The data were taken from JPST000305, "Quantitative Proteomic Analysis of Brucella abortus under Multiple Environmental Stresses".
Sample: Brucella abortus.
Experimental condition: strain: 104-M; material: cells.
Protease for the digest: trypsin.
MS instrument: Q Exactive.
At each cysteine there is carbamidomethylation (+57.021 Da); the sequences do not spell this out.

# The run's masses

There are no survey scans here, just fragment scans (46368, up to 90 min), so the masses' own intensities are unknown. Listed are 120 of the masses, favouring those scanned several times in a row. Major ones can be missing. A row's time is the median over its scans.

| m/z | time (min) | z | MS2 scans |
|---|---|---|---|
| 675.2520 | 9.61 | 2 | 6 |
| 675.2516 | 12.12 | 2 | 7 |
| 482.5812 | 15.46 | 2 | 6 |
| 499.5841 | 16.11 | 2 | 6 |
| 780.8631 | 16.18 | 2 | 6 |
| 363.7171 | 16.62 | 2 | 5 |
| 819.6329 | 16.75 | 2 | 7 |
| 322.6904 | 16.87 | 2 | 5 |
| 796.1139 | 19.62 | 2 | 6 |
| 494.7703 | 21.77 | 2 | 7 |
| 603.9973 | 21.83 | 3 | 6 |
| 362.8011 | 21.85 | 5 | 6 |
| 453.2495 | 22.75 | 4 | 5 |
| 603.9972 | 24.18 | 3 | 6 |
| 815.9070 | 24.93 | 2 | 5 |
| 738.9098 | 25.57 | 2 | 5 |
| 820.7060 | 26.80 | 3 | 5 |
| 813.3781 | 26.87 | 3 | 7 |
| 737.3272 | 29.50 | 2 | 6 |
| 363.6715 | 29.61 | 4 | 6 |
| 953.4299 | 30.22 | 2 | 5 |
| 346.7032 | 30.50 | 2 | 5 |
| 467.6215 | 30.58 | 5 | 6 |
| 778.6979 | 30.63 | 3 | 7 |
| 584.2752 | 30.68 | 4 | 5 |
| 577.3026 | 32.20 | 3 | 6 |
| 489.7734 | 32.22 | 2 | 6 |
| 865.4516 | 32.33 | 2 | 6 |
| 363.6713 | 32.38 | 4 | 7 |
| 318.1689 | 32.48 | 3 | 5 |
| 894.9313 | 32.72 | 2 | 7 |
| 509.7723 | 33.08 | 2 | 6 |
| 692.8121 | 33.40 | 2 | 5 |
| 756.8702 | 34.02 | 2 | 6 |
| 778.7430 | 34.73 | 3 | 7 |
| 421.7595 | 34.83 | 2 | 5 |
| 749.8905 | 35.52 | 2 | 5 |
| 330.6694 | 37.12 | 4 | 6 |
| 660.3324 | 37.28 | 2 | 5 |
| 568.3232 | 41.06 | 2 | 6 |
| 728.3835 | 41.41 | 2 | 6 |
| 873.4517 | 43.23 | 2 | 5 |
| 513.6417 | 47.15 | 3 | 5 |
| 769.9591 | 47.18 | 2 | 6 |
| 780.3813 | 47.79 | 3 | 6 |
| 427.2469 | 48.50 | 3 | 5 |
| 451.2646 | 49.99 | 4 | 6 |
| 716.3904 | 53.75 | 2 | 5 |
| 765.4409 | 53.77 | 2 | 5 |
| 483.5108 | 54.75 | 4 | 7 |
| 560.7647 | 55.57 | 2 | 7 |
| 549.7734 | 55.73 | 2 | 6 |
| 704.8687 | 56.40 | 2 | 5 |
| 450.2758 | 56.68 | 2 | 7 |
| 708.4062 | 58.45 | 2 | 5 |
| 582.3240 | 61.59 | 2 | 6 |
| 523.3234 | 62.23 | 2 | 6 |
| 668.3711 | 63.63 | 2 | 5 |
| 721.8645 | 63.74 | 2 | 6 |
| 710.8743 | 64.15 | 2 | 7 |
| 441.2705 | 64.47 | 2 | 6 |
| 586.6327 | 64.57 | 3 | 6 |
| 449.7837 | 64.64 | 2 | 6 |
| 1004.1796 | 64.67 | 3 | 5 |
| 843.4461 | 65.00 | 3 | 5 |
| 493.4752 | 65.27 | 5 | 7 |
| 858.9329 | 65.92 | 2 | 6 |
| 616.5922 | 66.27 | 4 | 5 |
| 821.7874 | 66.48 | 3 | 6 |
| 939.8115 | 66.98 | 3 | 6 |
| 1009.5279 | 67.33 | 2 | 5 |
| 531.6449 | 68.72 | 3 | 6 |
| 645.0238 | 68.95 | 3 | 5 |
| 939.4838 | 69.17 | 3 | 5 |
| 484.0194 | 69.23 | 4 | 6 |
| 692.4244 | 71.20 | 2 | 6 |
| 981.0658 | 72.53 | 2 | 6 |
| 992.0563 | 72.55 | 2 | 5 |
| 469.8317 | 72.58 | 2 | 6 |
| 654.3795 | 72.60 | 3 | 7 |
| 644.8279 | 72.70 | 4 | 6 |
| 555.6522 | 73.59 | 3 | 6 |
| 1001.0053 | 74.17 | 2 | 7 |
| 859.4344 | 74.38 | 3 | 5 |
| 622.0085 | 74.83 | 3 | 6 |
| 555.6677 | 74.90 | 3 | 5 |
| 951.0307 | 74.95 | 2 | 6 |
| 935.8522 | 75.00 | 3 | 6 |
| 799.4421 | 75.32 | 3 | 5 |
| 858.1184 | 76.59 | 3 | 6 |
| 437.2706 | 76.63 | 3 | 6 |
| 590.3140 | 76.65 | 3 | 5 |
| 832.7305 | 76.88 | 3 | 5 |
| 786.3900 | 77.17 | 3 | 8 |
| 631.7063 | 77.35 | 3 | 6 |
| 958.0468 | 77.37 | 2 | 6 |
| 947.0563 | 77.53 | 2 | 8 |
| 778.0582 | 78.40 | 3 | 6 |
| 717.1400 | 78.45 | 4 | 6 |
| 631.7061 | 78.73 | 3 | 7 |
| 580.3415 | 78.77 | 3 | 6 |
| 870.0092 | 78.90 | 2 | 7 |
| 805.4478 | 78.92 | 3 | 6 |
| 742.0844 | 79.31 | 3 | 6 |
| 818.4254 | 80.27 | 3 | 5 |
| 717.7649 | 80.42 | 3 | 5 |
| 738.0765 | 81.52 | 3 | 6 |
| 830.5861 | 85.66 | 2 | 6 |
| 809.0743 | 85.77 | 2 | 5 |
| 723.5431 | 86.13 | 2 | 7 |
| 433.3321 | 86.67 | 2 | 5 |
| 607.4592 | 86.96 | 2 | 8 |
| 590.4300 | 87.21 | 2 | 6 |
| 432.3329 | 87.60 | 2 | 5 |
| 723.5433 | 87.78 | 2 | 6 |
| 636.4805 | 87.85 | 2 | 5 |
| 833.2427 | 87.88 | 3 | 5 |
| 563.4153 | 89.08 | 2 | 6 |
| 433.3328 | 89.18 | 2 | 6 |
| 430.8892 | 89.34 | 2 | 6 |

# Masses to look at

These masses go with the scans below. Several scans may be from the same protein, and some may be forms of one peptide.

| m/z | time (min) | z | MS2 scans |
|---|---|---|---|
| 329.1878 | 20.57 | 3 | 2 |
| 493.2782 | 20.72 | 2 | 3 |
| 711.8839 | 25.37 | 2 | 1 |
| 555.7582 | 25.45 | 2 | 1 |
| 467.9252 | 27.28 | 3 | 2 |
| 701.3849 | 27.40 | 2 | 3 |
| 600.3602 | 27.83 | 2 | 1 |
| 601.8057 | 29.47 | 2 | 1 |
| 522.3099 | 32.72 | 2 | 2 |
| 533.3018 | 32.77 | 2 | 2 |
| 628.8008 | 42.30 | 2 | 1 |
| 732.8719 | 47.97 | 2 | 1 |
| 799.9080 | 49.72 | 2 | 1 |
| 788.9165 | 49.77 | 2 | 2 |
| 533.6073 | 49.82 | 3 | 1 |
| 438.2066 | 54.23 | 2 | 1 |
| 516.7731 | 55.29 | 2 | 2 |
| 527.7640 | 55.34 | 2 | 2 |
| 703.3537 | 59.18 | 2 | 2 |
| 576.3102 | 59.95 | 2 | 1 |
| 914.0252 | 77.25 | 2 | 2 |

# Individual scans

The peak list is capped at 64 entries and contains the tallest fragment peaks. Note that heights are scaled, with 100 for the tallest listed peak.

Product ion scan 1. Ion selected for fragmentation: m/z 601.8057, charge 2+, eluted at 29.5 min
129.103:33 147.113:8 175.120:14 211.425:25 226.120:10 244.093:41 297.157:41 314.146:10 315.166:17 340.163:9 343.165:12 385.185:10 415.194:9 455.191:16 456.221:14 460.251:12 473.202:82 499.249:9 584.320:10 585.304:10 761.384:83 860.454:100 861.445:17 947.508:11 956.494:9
Ions assigned:
- 860.454: y7
- 761.384: y6
- 244.093: b3
- 315.166: a4
- 175.120: y1
- 343.165: b4
Top candidate: ADGVVTQDEIR (confidence 90%)

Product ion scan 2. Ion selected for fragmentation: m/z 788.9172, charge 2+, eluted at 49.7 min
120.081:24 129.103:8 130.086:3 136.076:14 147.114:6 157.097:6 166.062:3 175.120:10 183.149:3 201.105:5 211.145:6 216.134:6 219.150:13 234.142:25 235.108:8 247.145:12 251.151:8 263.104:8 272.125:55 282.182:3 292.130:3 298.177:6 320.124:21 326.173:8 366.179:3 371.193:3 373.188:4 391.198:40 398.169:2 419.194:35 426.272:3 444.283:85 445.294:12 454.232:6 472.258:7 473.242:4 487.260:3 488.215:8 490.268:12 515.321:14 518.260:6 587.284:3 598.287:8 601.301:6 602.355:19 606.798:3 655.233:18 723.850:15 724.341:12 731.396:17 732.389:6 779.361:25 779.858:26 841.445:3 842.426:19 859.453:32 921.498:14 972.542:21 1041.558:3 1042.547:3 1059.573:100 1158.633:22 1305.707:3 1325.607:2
Ions assigned:
- 1059.573: y10
- 444.283: y4
- 272.125: b3
- 391.198: a4
- 419.194: b4
- 859.453: y8
- 234.142: y2
- 120.081: F immonium
- 1158.633: y11
- 320.124: internal-GDF
- 972.542: y9
- 842.426: y8-NH3
- 602.355: y6
- 731.396: y7
- 515.321: y5
- 219.150: internal-FV-CO
- 247.145: internal-FV
- 490.268: a5
- 129.103: a2
- 263.104: internal-DF
- 235.108: internal-DF-CO
- 518.260: b5
- 147.114: y1
- 211.145: internal-PI
- 216.134: y2-H2O
- 157.097: b2
- 298.177: internal-PIS
- 841.445: y8-H2O
- 371.193: internal-IQE
- 282.182: internal-API
- 1042.547: y10-NH3
- 1305.707: y12
- 1041.558: y10-H2O
- 130.086: y1-NH3
- 183.149: internal-PI-CO
- 426.272: y4-H2O
- 587.284: b6-H2O
Top candidate: VGDFVSIQESAPISK (confidence 99%)

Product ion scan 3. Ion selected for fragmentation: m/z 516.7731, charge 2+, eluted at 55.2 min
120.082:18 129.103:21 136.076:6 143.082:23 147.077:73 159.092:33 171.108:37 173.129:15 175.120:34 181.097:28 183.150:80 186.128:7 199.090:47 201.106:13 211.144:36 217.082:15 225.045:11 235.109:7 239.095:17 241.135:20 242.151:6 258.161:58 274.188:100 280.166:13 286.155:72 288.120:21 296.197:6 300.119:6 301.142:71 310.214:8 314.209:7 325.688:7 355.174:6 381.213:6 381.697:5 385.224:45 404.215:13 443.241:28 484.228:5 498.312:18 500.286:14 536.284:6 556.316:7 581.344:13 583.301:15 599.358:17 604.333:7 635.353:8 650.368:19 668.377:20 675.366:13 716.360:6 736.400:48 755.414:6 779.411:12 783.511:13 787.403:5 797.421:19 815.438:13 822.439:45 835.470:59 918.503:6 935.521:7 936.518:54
Ions assigned:
- 147.077: y2
- 286.155: b2
- 258.161: a2
- 385.224: b3
- 159.092: W immonium
- 288.120: internal-SEA
- 668.377: b6-H2O
- 797.421: b7-H2O
- 498.312: b4
- 599.358: b5
- 581.344: b5-H2O
- 815.438: b7
- 314.209: internal-VLT
- 296.197: internal-VLT-H2O
Top candidate: WVVLTSEAAG (confidence 99%)

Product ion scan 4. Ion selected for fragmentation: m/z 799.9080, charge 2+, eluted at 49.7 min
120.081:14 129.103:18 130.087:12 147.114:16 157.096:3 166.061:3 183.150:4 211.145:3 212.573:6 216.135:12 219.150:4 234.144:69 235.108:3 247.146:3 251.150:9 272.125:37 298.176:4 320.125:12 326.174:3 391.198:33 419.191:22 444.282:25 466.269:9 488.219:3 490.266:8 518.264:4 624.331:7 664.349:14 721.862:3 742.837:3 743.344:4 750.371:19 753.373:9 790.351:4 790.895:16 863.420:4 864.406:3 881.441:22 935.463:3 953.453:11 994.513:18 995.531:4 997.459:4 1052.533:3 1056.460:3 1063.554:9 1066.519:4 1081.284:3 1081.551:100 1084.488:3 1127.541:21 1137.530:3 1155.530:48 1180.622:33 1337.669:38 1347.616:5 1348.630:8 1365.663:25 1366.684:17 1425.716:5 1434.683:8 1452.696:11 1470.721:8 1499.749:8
Relative to scan 2, the neutral mass is about 21.98 Da heavier. The peaks in common include that scan's b2, b3, b4, b5, y1, y2 and y4. Moved by the same mass: scan 2's y7 to 753.373, y8 to 881.441, y9 to 994.513, y10 to 1081.551, y11 to 1180.622.
Ions assigned:
- 1081.551: y10
- 234.144: y2
- 1155.530: b11
- 1337.669: a13
- 272.125: b3
- 391.198: a4
- 1180.622: y11
- 444.282: y4
- 1365.663: b13
- 419.191: b4
- 881.441: y8
- 1127.541: a11
- 750.371: y14++
- 129.103: a2
- 994.513: y9
- 790.895: parent-H2O++
- 147.114: y1
- 664.349: y12++
- 120.081: F immonium
- 130.087: y1-NH3
- 320.125: internal-GDF
- 216.135: y2-H2O
- 1452.696: b14
- 753.373: y7
- 1063.554: y10-H2O
- 490.266: a5
- 1434.683: b14-H2O
- 1348.630: b13-NH3
- 1499.749: y14
- 518.264: b5
- 219.150: internal-FV-CO
- 183.150: internal-PI-CO
- 863.420: y8-H2O
- 997.459: b9
- 298.176: internal-PIS
- 247.146: internal-FV
- 1084.488: b10
- 721.862: y13++
- 211.145: internal-PI
- 864.406: y8-NH3
- 157.096: b2
- 1137.530: b11-H2O
Top candidate: VGDFVSIQESAPISK, carrying a sodium ion in place of a proton (+21.982 Da) at an undetermined site (confidence 90%)

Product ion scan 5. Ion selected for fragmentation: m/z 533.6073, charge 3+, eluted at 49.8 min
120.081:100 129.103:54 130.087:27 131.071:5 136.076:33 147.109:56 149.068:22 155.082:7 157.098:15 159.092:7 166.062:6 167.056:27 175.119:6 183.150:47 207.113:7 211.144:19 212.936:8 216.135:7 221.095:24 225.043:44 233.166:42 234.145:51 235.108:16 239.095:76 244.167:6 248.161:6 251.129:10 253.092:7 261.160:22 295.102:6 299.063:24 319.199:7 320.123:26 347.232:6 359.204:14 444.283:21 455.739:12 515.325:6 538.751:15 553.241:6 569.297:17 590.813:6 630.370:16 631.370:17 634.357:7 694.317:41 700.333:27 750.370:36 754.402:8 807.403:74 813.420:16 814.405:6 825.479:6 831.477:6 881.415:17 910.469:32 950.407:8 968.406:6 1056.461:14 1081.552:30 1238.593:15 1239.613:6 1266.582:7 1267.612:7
Same neutral mass as scan 4, in a different charge state and at about the same time. Shared peaks include scan 4's b2, y2, y4, y10 and y14++.
Ions assigned:
- 120.081: F immonium
- 129.103: a2
- 234.145: y2
- 750.370: y14++
- 1081.552: y10
- 130.087: y1-NH3
- 320.123: internal-GDF
- 444.283: y4
- 157.098: b2
- 216.135: y2-H2O
- 515.325: y5
- 347.232: y3
- 590.813: y11++
Top candidate: VGDFVSIQESAPISK plus a sodium ion in place of a proton (+21.982 Da), site not determined (confidence 90%)

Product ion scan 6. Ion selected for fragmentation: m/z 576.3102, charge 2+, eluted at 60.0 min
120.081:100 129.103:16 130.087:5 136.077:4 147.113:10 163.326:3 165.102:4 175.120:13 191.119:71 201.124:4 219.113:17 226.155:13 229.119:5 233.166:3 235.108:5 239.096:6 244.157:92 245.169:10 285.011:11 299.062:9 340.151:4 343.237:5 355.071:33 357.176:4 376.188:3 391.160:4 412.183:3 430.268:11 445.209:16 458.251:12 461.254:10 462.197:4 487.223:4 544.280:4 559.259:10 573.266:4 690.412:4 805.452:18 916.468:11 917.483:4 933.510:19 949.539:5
Ions assigned:
- 120.081: F immonium
- 191.119: a2
- 933.510: y8
- 805.452: y7
- 219.113: b2
- 129.103: y1-H2O
- 226.155: y2-H2O
- 458.251: y8-H2O++
- 430.268: y4
- 916.468: y8-NH3
- 147.113: y1
- 130.087: y1-NH3
- 235.108: internal-FS
- 343.237: y3
- 229.119: internal-DI
- 690.412: y6
- 391.160: internal-FQD
- 201.124: internal-DI-CO
- 357.176: internal-QDI
- 462.197: b4
- 376.188: internal-DIF
Top candidate: AFQDIFSVPK (confidence 99%)

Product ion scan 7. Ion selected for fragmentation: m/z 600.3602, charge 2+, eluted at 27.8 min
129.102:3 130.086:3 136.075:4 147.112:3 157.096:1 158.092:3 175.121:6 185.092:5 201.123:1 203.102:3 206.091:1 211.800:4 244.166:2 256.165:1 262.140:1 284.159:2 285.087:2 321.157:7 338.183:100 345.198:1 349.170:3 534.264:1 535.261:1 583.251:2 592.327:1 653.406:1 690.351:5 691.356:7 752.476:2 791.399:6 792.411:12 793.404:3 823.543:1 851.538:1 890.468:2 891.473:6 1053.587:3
Ions assigned:
- 130.086: y1-NH3
- 349.170: y3
- 1053.587: b10
- 147.112: y1
- 129.102: y1-H2O
- 752.476: b7
- 823.543: a8
- 653.406: b6
- 851.538: b8
- 262.140: y2
Top candidate: RVLQGVVVSDK (confidence 90%)

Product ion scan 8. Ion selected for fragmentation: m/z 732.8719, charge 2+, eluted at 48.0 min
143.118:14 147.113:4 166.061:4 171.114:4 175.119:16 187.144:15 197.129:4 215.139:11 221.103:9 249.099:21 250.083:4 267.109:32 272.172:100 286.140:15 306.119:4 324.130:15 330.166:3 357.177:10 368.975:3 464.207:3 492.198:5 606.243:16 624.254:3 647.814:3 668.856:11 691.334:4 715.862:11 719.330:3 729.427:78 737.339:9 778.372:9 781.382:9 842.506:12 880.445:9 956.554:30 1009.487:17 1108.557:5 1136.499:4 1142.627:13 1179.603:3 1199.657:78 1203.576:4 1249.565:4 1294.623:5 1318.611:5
Ions assigned:
- 1009.487: y8
- 175.119: y1
- 286.140: b3
- 143.118: a2
- 1294.623: y11
- 171.114: b2
- 1179.603: y10
- 647.814: y11++
Top candidate: GIDVAVMMRDTTR (confidence 35%)
Probable co-eluting peptide: EHGWNIPLATTAR [z=2] - b2 267.109, b3 324.130, b5 624.254, y7 729.427, b6 737.339, y8 842.506, y9 956.554, y10 1142.627, y11 1199.657

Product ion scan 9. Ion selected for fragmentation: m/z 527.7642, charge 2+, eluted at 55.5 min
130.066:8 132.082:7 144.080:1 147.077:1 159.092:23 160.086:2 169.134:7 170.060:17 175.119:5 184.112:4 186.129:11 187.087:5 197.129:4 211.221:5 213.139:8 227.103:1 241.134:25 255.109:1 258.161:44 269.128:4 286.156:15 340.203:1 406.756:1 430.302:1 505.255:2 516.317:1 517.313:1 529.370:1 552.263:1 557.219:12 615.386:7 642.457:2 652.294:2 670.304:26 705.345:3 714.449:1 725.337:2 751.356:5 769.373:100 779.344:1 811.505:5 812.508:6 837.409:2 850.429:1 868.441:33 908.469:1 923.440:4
Relative to scan 3, this peptide measures about 21.98 Da heavier. The peaks in common include scan 3's b2 and y2. Shifted by that mass: scan 3's b7 to 837.409.
Ions assigned:
- 769.373: y8
- 258.161: a2
- 868.441: y9
- 670.304: y7
- 159.092: W immonium
- 286.156: b2
- 557.219: y6
- 751.356: y8-H2O
- 837.409: b7
- 652.294: y7-H2O
- 850.429: y9-H2O
- 147.077: y2
Top candidate: WVVLTSEAAG with a sodium ion in place of a proton (+21.982 Da); the site is not settled (confidence 90%)

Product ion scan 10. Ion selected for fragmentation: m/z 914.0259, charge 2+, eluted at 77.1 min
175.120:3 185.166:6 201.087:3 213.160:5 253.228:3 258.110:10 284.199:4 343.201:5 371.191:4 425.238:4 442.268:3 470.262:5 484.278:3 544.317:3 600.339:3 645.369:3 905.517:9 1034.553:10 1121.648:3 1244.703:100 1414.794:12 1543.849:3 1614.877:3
Ions assigned:
- 1244.703: y11
- 1414.794: y13
- 258.110: internal-AEG
- 1034.553: y9
- 905.517: y8
- 185.166: a2
- 213.160: b2
- 470.262: b5
- 284.199: b3
- 371.191: internal-AEGL
- 175.120: y1
- 1614.877: y15
- 645.369: y6
- 442.268: a5
- 1543.849: y14
- 600.339: internal-PLEFI
- 544.317: y5
- 201.087: internal-AE
Top candidate: LVAEGLPLEFITIANAR (confidence 99%)

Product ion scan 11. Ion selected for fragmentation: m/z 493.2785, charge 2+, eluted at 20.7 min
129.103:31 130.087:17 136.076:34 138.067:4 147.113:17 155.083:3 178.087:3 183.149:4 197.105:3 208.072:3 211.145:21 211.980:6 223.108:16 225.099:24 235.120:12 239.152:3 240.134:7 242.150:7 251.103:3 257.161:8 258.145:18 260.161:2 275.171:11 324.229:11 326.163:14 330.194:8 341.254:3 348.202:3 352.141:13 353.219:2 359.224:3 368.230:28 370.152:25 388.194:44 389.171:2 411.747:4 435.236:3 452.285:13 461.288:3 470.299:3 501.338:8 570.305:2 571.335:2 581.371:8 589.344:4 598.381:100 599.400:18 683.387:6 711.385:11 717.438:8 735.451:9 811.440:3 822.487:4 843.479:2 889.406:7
Ions assigned:
- 136.076: Y immonium
- 129.103: y1-H2O
- 368.230: y6++
- 370.152: b3-H2O
- 225.099: internal-SH
- 211.145: internal-PL
- 258.145: y2-NH3
- 147.113: y1
- 130.087: y1-NH3
- 223.108: a2
- 452.285: internal-PLLQ
- 235.120: internal-HP
- 275.171: y2
- 324.229: internal-PLL
- 711.385: b6
- 735.451: y6
- 257.161: y2-H2O
- 581.371: y5-NH3
- 501.338: y4
- 242.150: internal-LQ
- 683.387: a6
- 411.747: y7++
- 183.149: internal-PL-CO
- 822.487: y7
- 251.103: b2
- 348.202: internal-HPL
- 461.288: internal-HPLL
- 197.105: internal-SH-CO
- 435.236: internal-SHPL
Top candidate: YSHPLLQK (confidence 99%)

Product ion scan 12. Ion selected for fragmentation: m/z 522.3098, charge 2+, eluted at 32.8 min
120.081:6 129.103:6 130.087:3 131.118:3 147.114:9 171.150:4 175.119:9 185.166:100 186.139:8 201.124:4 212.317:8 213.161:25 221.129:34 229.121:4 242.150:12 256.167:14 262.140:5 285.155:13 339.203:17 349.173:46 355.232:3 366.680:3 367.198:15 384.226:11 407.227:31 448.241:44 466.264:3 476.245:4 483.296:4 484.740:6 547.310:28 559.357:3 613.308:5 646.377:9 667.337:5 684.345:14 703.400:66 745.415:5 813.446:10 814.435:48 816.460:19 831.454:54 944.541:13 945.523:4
Against scan 7, this peptide measures about 156.10 Da lighter. Recurring here: scan 7's y1, y2 and y3.
Ions assigned:
- 185.166: a2
- 703.400: y7
- 831.454: y8
- 814.435: y8-NH3
- 349.173: y3
- 448.241: y4
- 407.227: y8-H2O++
- 547.310: y5
- 213.161: b2
- 256.167: internal-GVV
- 285.155: internal-QGV
- 944.541: y9
- 242.150: internal-LQ
- 384.226: internal-QGVV
- 813.446: y8-H2O
- 646.377: y6
- 147.114: y1
- 129.103: y1-H2O
- 262.140: y2
- 355.232: internal-GVVV
- 130.087: y1-NH3
Top candidate: VLQGVVVSDK (confidence 99%)

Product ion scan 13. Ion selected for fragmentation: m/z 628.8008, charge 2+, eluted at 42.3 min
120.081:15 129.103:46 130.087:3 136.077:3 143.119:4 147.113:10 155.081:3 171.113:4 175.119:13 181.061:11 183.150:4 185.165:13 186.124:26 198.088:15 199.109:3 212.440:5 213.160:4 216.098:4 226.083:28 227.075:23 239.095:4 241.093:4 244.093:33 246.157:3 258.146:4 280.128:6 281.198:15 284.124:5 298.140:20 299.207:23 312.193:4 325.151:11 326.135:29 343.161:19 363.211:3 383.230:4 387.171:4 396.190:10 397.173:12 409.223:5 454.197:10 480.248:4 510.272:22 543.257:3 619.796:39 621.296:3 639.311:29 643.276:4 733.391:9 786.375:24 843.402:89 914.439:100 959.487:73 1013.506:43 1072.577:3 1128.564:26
Ions assigned:
- 914.439: y8
- 843.402: y7
- 1013.506: y9
- 619.796: parent-H2O++
- 244.093: b2
- 639.311: y5
- 326.135: b3-NH3
- 226.083: b2-H2O
- 786.375: y6
- 510.272: y4
- 343.161: b3
- 120.081: F immonium
- 175.119: y1
- 397.173: b4-NH3
- 325.151: b3-H2O
- 454.197: b5-NH3
- 396.190: b4-H2O
- 409.223: y3
- 171.113: internal-VA
- 216.098: a2
- 143.119: internal-VA-CO
- 136.077: Y immonium
- 621.296: y5-H2O
- 246.157: y2
Top candidate: QDVAGFETYAR (confidence 99%)
Probable co-eluting peptide: GKIPELMGDVAK [z=2] - y1 147.113, b2 186.124, b3 299.207, y7 733.391, y9 959.487, y10 1072.577

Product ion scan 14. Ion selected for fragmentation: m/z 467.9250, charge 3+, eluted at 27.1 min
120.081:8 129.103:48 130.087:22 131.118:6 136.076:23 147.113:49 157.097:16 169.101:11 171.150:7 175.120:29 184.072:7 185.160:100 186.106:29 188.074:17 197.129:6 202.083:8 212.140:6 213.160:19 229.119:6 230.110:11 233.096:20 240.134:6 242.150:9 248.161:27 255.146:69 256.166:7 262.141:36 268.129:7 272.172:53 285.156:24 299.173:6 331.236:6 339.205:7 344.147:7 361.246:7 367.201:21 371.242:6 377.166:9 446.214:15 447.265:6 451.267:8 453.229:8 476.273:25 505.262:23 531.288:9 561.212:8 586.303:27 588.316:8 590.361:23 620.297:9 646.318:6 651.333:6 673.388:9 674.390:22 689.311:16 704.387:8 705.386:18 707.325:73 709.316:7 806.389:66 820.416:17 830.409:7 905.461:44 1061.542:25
Relative to scan 12, the neutral mass is about 358.15 Da heavier. The peaks in common include scan 12's b2, y1 and y2. Shifted by that mass: that scan's y3 to 707.325 (y6 here), y4 to 806.389 (y7 here), y5 to 905.461 (y8 here), y7 to 1061.542 (y10 here).
Ions assigned:
- 707.325: y6
- 806.389: y7
- 147.113: y1
- 129.103: y1-H2O
- 905.461: y8
- 262.141: y2
- 586.303: y11-H2O++
- 1061.542: y10
- 285.156: internal-QGV
- 505.262: y4
- 130.087: y1-NH3
- 213.160: b2
- 689.311: y6-H2O
- 620.297: y5
- 377.166: y3
- 453.229: y8++
- 256.166: internal-GVV
- 299.173: internal-LQG
Top candidate: VLQGVVVSDKN[Deamidated]DK (confidence 99%)

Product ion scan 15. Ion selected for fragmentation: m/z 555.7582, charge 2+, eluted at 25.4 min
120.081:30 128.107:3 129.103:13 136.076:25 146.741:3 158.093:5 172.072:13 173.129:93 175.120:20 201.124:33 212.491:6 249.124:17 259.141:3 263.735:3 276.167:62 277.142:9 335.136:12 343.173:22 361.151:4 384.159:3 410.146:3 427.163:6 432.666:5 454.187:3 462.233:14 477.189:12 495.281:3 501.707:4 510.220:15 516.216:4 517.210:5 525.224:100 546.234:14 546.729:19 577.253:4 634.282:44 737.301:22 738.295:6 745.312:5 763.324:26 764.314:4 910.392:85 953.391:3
Ions assigned:
- 173.129: a2
- 910.392: y8
- 276.167: y2
- 634.282: y6
- 201.124: b2
- 120.081: F immonium
- 763.324: y7
- 175.120: y1
- 462.233: y4
- 158.093: y1-NH3
- 745.312: y7-H2O
- 259.141: y2-NH3
Top candidate: TVFEGDADTR (confidence 99%)

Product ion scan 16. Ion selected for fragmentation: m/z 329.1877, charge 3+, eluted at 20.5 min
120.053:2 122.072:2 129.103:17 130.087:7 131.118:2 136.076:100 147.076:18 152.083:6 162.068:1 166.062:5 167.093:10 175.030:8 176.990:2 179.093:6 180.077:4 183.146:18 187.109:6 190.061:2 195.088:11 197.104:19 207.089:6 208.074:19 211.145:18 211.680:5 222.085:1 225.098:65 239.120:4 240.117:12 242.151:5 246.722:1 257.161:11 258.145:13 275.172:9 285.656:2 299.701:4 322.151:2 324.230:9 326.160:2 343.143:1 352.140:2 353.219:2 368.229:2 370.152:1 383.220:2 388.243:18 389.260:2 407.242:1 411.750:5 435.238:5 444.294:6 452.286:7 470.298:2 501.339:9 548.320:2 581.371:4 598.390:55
The same neutral mass as scan 11, in a different charge state and at about the same time. The peaks in common include scan 11's y2, y4, y6++ and y7++.
Ions assigned:
- 136.076: Y immonium
- 598.390: y5
- 129.103: y1-H2O
- 258.145: y2-NH3
- 257.161: y2-H2O
- 324.230: internal-PLL
- 501.339: y4
- 275.172: y2
- 452.286: internal-PLLQ
- 130.087: y1-NH3
- 435.238: internal-SHPL
- 411.750: y7++
- 299.701: y5++
- 581.371: y5-NH3
- 368.229: y6++
- 322.151: internal-SHP
- 370.152: b3-H2O
Top candidate: YSHPLLQK (confidence 99%)

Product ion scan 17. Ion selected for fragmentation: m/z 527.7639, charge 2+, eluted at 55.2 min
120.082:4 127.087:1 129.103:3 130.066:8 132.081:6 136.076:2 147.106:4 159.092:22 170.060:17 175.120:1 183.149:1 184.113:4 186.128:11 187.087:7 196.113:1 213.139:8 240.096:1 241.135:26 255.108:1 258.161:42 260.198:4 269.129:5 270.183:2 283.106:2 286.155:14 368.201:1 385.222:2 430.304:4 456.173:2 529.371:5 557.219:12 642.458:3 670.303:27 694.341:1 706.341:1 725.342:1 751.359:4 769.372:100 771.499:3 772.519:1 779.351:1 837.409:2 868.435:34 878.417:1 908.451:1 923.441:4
Same precursor as scan 9 and at about the same time. Shared peaks include scan 9's b2, b7, y6, y7, y8 and y9.
Ions assigned:
- 769.372: y8
- 258.161: a2
- 868.435: y9
- 670.303: y7
- 159.092: W immonium
- 286.155: b2
- 557.219: y6
- 751.359: y8-H2O
- 456.173: y5
- 385.222: b3
- 837.409: b7
- 908.451: b8
Top candidate: WVVLTSEAAG + a sodium ion in place of a proton (+21.982 Da) (site open) (confidence 90%)

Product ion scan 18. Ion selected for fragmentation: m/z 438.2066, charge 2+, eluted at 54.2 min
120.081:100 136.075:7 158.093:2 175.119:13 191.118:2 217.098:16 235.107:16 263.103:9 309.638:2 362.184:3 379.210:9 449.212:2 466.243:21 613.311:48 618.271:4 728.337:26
Ions assigned:
- 120.081: F immonium
- 613.311: y5
- 728.337: y6
- 466.243: y4
- 235.107: a2
- 175.119: y1
- 263.103: b2
- 379.210: y3
- 362.184: y3-NH3
- 449.212: y4-NH3
- 158.093: y1-NH3
Top candidate: FDFSGFR (confidence 99%)

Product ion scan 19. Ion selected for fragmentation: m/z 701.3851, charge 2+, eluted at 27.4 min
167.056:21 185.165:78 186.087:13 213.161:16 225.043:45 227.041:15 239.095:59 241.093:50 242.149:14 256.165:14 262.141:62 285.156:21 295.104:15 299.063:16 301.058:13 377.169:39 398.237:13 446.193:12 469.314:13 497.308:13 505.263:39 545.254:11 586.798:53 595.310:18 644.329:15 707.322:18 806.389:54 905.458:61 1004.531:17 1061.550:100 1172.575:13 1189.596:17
Same neutral mass as scan 14, at another charge and at about the same time. The peaks in common include scan 14's b2, y2, y3, y4, y6, y7, y8 and y10.
Ions assigned:
- 1061.550: y10
- 185.165: a2
- 262.141: y2
- 905.458: y8
- 806.389: y7
- 586.798: y11-NH3++
- 377.169: y3
- 505.263: y4
- 285.156: internal-QGV
- 707.322: y6
- 595.310: y11++
- 1004.531: y9
- 1189.596: y11
- 213.161: b2
- 256.165: internal-GVV
- 242.149: internal-LQ
- 1172.575: y11-NH3
- 186.087: internal-QG
- 497.308: b5
- 398.237: b4
- 469.314: a5
- 446.193: internal-SDKN[Deamidated]
Top candidate: VLQGVVVSDKN[Deamidated]DK (confidence 98%)

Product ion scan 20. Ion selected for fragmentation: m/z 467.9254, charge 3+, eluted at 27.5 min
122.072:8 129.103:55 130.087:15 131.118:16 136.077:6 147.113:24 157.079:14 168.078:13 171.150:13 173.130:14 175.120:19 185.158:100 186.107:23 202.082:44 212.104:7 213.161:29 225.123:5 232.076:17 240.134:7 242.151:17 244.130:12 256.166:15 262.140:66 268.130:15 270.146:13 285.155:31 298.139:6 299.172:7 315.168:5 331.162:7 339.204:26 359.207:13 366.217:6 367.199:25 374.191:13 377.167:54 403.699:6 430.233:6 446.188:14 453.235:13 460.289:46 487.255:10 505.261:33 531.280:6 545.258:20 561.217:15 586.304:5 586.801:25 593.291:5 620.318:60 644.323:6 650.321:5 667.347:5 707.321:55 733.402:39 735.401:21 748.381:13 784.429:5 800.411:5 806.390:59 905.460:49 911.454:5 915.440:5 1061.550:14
Same precursor as scan 14 and at about the same time. Recurring here: scan 14's y2, y3, y4, y6, y7, y8, y8++ and y10.
Ions assigned:
- 262.140: y2
- 806.390: y7
- 129.103: y1-H2O
- 707.321: y6
- 377.167: y3
- 905.460: y8
- 505.261: y4
- 285.155: internal-QGV
- 213.161: b2
- 586.801: y11-NH3++
- 147.113: y1
- 256.166: internal-GVV
- 130.087: y1-NH3
- 1061.550: y10
- 446.188: internal-SDKN[Deamidated]
- 453.235: y8++
- 244.130: y2-H2O
- 487.255: y4-H2O
- 299.172: internal-LQG
- 331.162: internal-SDK
- 531.280: y10++
- 430.233: internal-VSDK
- 403.699: y7++
- 586.304: y11-H2O++
Top candidate: VLQGVVVSDKN[Deamidated]DK (confidence 99%)

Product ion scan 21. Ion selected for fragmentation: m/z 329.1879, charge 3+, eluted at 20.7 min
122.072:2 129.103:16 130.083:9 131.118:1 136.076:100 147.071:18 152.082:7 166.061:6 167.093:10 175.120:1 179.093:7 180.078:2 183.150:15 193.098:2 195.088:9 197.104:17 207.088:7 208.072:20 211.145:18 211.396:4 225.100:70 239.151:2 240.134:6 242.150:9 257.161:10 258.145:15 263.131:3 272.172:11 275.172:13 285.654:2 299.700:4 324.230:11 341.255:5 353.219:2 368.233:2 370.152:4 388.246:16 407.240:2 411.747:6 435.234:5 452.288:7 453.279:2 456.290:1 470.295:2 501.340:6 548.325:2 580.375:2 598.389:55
The same neutral mass as scan 11, in a different charge state and at about the same time. The peaks in common include that scan's y2, y4, y6++ and y7++.
Ions assigned:
- 136.076: Y immonium
- 598.389: y5
- 129.103: y1-H2O
- 258.145: y2-NH3
- 275.172: y2
- 324.230: internal-PLL
- 257.161: y2-H2O
- 452.288: internal-PLLQ
- 501.340: y4
- 411.747: y7++
- 435.234: internal-SHPL
- 299.700: y5++
- 370.152: b3-H2O
- 368.233: y6++
Top candidate: YSHPLLQK (confidence 99%)

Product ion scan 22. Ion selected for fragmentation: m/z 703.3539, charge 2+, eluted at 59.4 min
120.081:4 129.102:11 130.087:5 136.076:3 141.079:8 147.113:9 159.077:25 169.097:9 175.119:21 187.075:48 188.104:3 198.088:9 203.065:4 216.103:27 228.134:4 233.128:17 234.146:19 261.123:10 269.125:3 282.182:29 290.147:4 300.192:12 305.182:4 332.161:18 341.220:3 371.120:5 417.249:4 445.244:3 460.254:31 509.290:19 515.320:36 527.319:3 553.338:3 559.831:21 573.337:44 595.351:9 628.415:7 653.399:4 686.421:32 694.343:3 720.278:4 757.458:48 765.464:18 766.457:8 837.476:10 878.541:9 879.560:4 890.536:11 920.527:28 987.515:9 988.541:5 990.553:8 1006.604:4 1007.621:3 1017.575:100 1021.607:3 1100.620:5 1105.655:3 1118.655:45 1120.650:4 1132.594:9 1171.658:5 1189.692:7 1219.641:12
Ions assigned:
- 1017.575: y9
- 757.458: y7
- 573.337: y5
- 686.421: y6
- 460.254: y4
- 920.527: y8
- 159.077: a2
- 175.119: y1
- 509.290: y9++
- 332.161: internal-PYA
- 233.128: internal-PY-CO
- 1219.641: y11
- 261.123: internal-PY
- 1132.594: y10
- 371.120: b4-H2O
- 290.147: y2
- 203.065: internal-SD
- 720.278: b7
- 136.076: Y immonium
- 694.343: parent-H2O++
- 445.244: internal-PYAI
Top candidate: GESDPYAILGIDR (confidence 99%)
Probable co-eluting peptide: VSLVQIHLPALSK [z=2] - y1 147.113, y2 234.146, b3 300.192, y5 515.320, b5 527.319, y7 765.464, y9 1006.604

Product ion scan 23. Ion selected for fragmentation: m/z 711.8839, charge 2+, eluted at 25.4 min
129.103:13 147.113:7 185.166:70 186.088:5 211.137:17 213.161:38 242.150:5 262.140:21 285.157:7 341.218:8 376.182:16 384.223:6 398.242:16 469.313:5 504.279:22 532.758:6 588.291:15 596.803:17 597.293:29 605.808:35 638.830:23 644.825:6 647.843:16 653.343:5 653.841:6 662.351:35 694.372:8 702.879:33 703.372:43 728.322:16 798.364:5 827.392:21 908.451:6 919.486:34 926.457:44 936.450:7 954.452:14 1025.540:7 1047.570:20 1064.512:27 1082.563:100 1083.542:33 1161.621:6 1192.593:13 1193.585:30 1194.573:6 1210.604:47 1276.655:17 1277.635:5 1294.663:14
Against scan 19, the neutral mass is about 21.00 Da heavier. The peaks in common include scan 19's b2, b4 and y2. Moved by the same mass: scan 19's y6 to 728.322, y7 to 827.392, y8 to 926.457, y9 to 1025.540, y10 to 1082.563.
Ions assigned:
- 1082.563: y10
- 185.166: a2
- 1210.604: y11
- 926.457: y8
- 703.372: parent-NH3++
- 213.161: b2
- 605.808: y11++
- 662.351: y12++
- 919.486: b9
- 702.879: parent-H2O++
- 1193.585: y11-NH3
- 597.293: y11-NH3++
- 638.830: b12++
- 504.279: y4
- 827.392: y7
- 262.140: y2
- 1047.570: b10
- 596.803: y11-H2O++
- 1276.655: b12
- 398.242: b4
- 376.182: y3
- 728.322: y6
- 129.103: y1-H2O
- 1192.593: y11-H2O
- 341.218: b3
- 147.113: y1
- 1025.540: y9
- 285.157: internal-QGV
- 908.451: y8-H2O
- 1161.621: b11
- 653.841: y12-NH3++
- 384.223: internal-QGVV
- 653.343: y12-H2O++
- 242.150: internal-LQ
- 186.088: internal-QG
Top candidate: VLQGVVVSDKNDK plus a sodium ion in place of a proton (+21.982 Da), site not determined (confidence 90%)

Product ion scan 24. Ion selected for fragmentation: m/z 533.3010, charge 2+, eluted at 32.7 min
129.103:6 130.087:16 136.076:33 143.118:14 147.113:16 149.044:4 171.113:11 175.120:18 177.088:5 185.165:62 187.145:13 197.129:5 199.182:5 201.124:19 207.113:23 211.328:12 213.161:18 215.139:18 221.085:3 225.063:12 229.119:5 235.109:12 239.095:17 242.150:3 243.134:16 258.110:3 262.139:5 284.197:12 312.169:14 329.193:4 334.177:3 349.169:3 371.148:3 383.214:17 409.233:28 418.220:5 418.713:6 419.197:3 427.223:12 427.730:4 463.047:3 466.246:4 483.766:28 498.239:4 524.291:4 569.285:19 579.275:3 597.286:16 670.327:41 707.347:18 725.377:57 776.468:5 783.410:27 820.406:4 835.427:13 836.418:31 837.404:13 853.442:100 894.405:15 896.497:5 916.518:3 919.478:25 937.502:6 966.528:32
Relative to scan 12, the neutral mass is about 21.98 Da heavier. Recurring here: scan 12's b2 and y1. Shifted by that mass: that scan's y3 to 371.148, y5 to 569.285, y7 to 725.377, y8 to 853.442, y9 to 966.528.
Ions assigned:
- 853.442: y8
- 185.165: a2
- 725.377: y7
- 966.528: y9
- 836.418: y8-NH3
- 483.766: y9++
- 919.478: b9
- 569.285: y5
- 213.161: b2
- 147.113: y1
- 130.087: y1-NH3
- 835.427: y8-H2O
- 427.223: y8++
- 129.103: y1-H2O
- 418.713: y8-NH3++
- 418.220: y8-H2O++
- 524.291: parent-H2O++
- 242.150: internal-LQ
- 371.148: y3
Top candidate: VLQGVVVSDK, carrying a sodium ion in place of a proton (+21.982 Da) at an undetermined site (confidence 90%)

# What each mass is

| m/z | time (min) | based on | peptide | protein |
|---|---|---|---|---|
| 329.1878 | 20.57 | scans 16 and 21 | YSHPLLQK | rpsQ |
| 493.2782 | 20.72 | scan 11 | YSHPLLQK | rpsQ |
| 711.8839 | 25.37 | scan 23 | VLQGVVVSDKNDK and a sodium ion in place of a proton (+21.982 Da), position not fixed by the fragments | rpsQ |
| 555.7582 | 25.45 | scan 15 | TVFEGDADTR | DnaJ domain protein (Q57C64) |
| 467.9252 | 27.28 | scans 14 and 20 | VLQGVVVSDKN[Deamidated]DK | rpsQ |
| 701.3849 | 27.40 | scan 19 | VLQGVVVSDKN[Deamidated]DK | rpsQ |
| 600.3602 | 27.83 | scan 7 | RVLQGVVVSDK | rpsQ |
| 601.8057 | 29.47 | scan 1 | ADGVVTQDEIR | DnaJ domain protein (Q57C64) |
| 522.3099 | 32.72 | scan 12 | VLQGVVVSDK | rpsQ |
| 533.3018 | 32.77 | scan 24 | VLQGVVVSDK with a sodium ion in place of a proton (+21.982 Da); the site is not settled | rpsQ |
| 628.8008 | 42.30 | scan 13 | QDVAGFETYAR | DnaJ domain protein (Q57C64) |
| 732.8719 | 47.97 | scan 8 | GIDVAVMMRDTTR (only a guess) | Hypothetical conserved protein (Q57CD1), if the peptide is right |
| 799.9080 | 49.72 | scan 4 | VGDFVSIQESAPISK plus a sodium ion in place of a proton (+21.982 Da), site not determined | rpsQ |
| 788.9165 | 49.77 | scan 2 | VGDFVSIQESAPISK | rpsQ |
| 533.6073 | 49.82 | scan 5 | VGDFVSIQESAPISK and a sodium ion in place of a proton (+21.982 Da), position not fixed by the fragments | rpsQ |
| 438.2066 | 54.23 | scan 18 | FDFSGFR | Hypothetical conserved protein (Q57CD1) |
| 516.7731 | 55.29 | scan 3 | WVVLTSEAAG | rpsQ |
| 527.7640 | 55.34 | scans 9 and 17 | WVVLTSEAAG with a sodium ion in place of a proton (+21.982 Da) (unlocalised) | rpsQ |
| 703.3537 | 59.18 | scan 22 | GESDPYAILGIDR | DnaJ domain protein (Q57C64) |
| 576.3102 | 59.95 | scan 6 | AFQDIFSVPK | DnaJ domain protein (Q57C64) |
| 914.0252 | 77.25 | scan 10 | LVAEGLPLEFITIANAR | DnaJ domain protein (Q57C64) |

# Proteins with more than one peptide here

- Scans 1, 6, 10, 13, 15 and 22: 6 peptides of DnaJ domain protein (BruAb1_1440, Q57C64). These scans cover residues 28-37, 56-76, 91-101, 167-179 and 202-218 of its 236 residues.
- Scans 2, 3, 4, 5, 7, 9, 11, 12, 14, 16, 17, 19, 20, 21, 23 and 24: 6 peptides of Small ribosomal subunit protein uS17 (rpsQ, Q57CR7). These scans cover residues 4-17, 27-34, 53-67 and 71-80 of its 80 residues.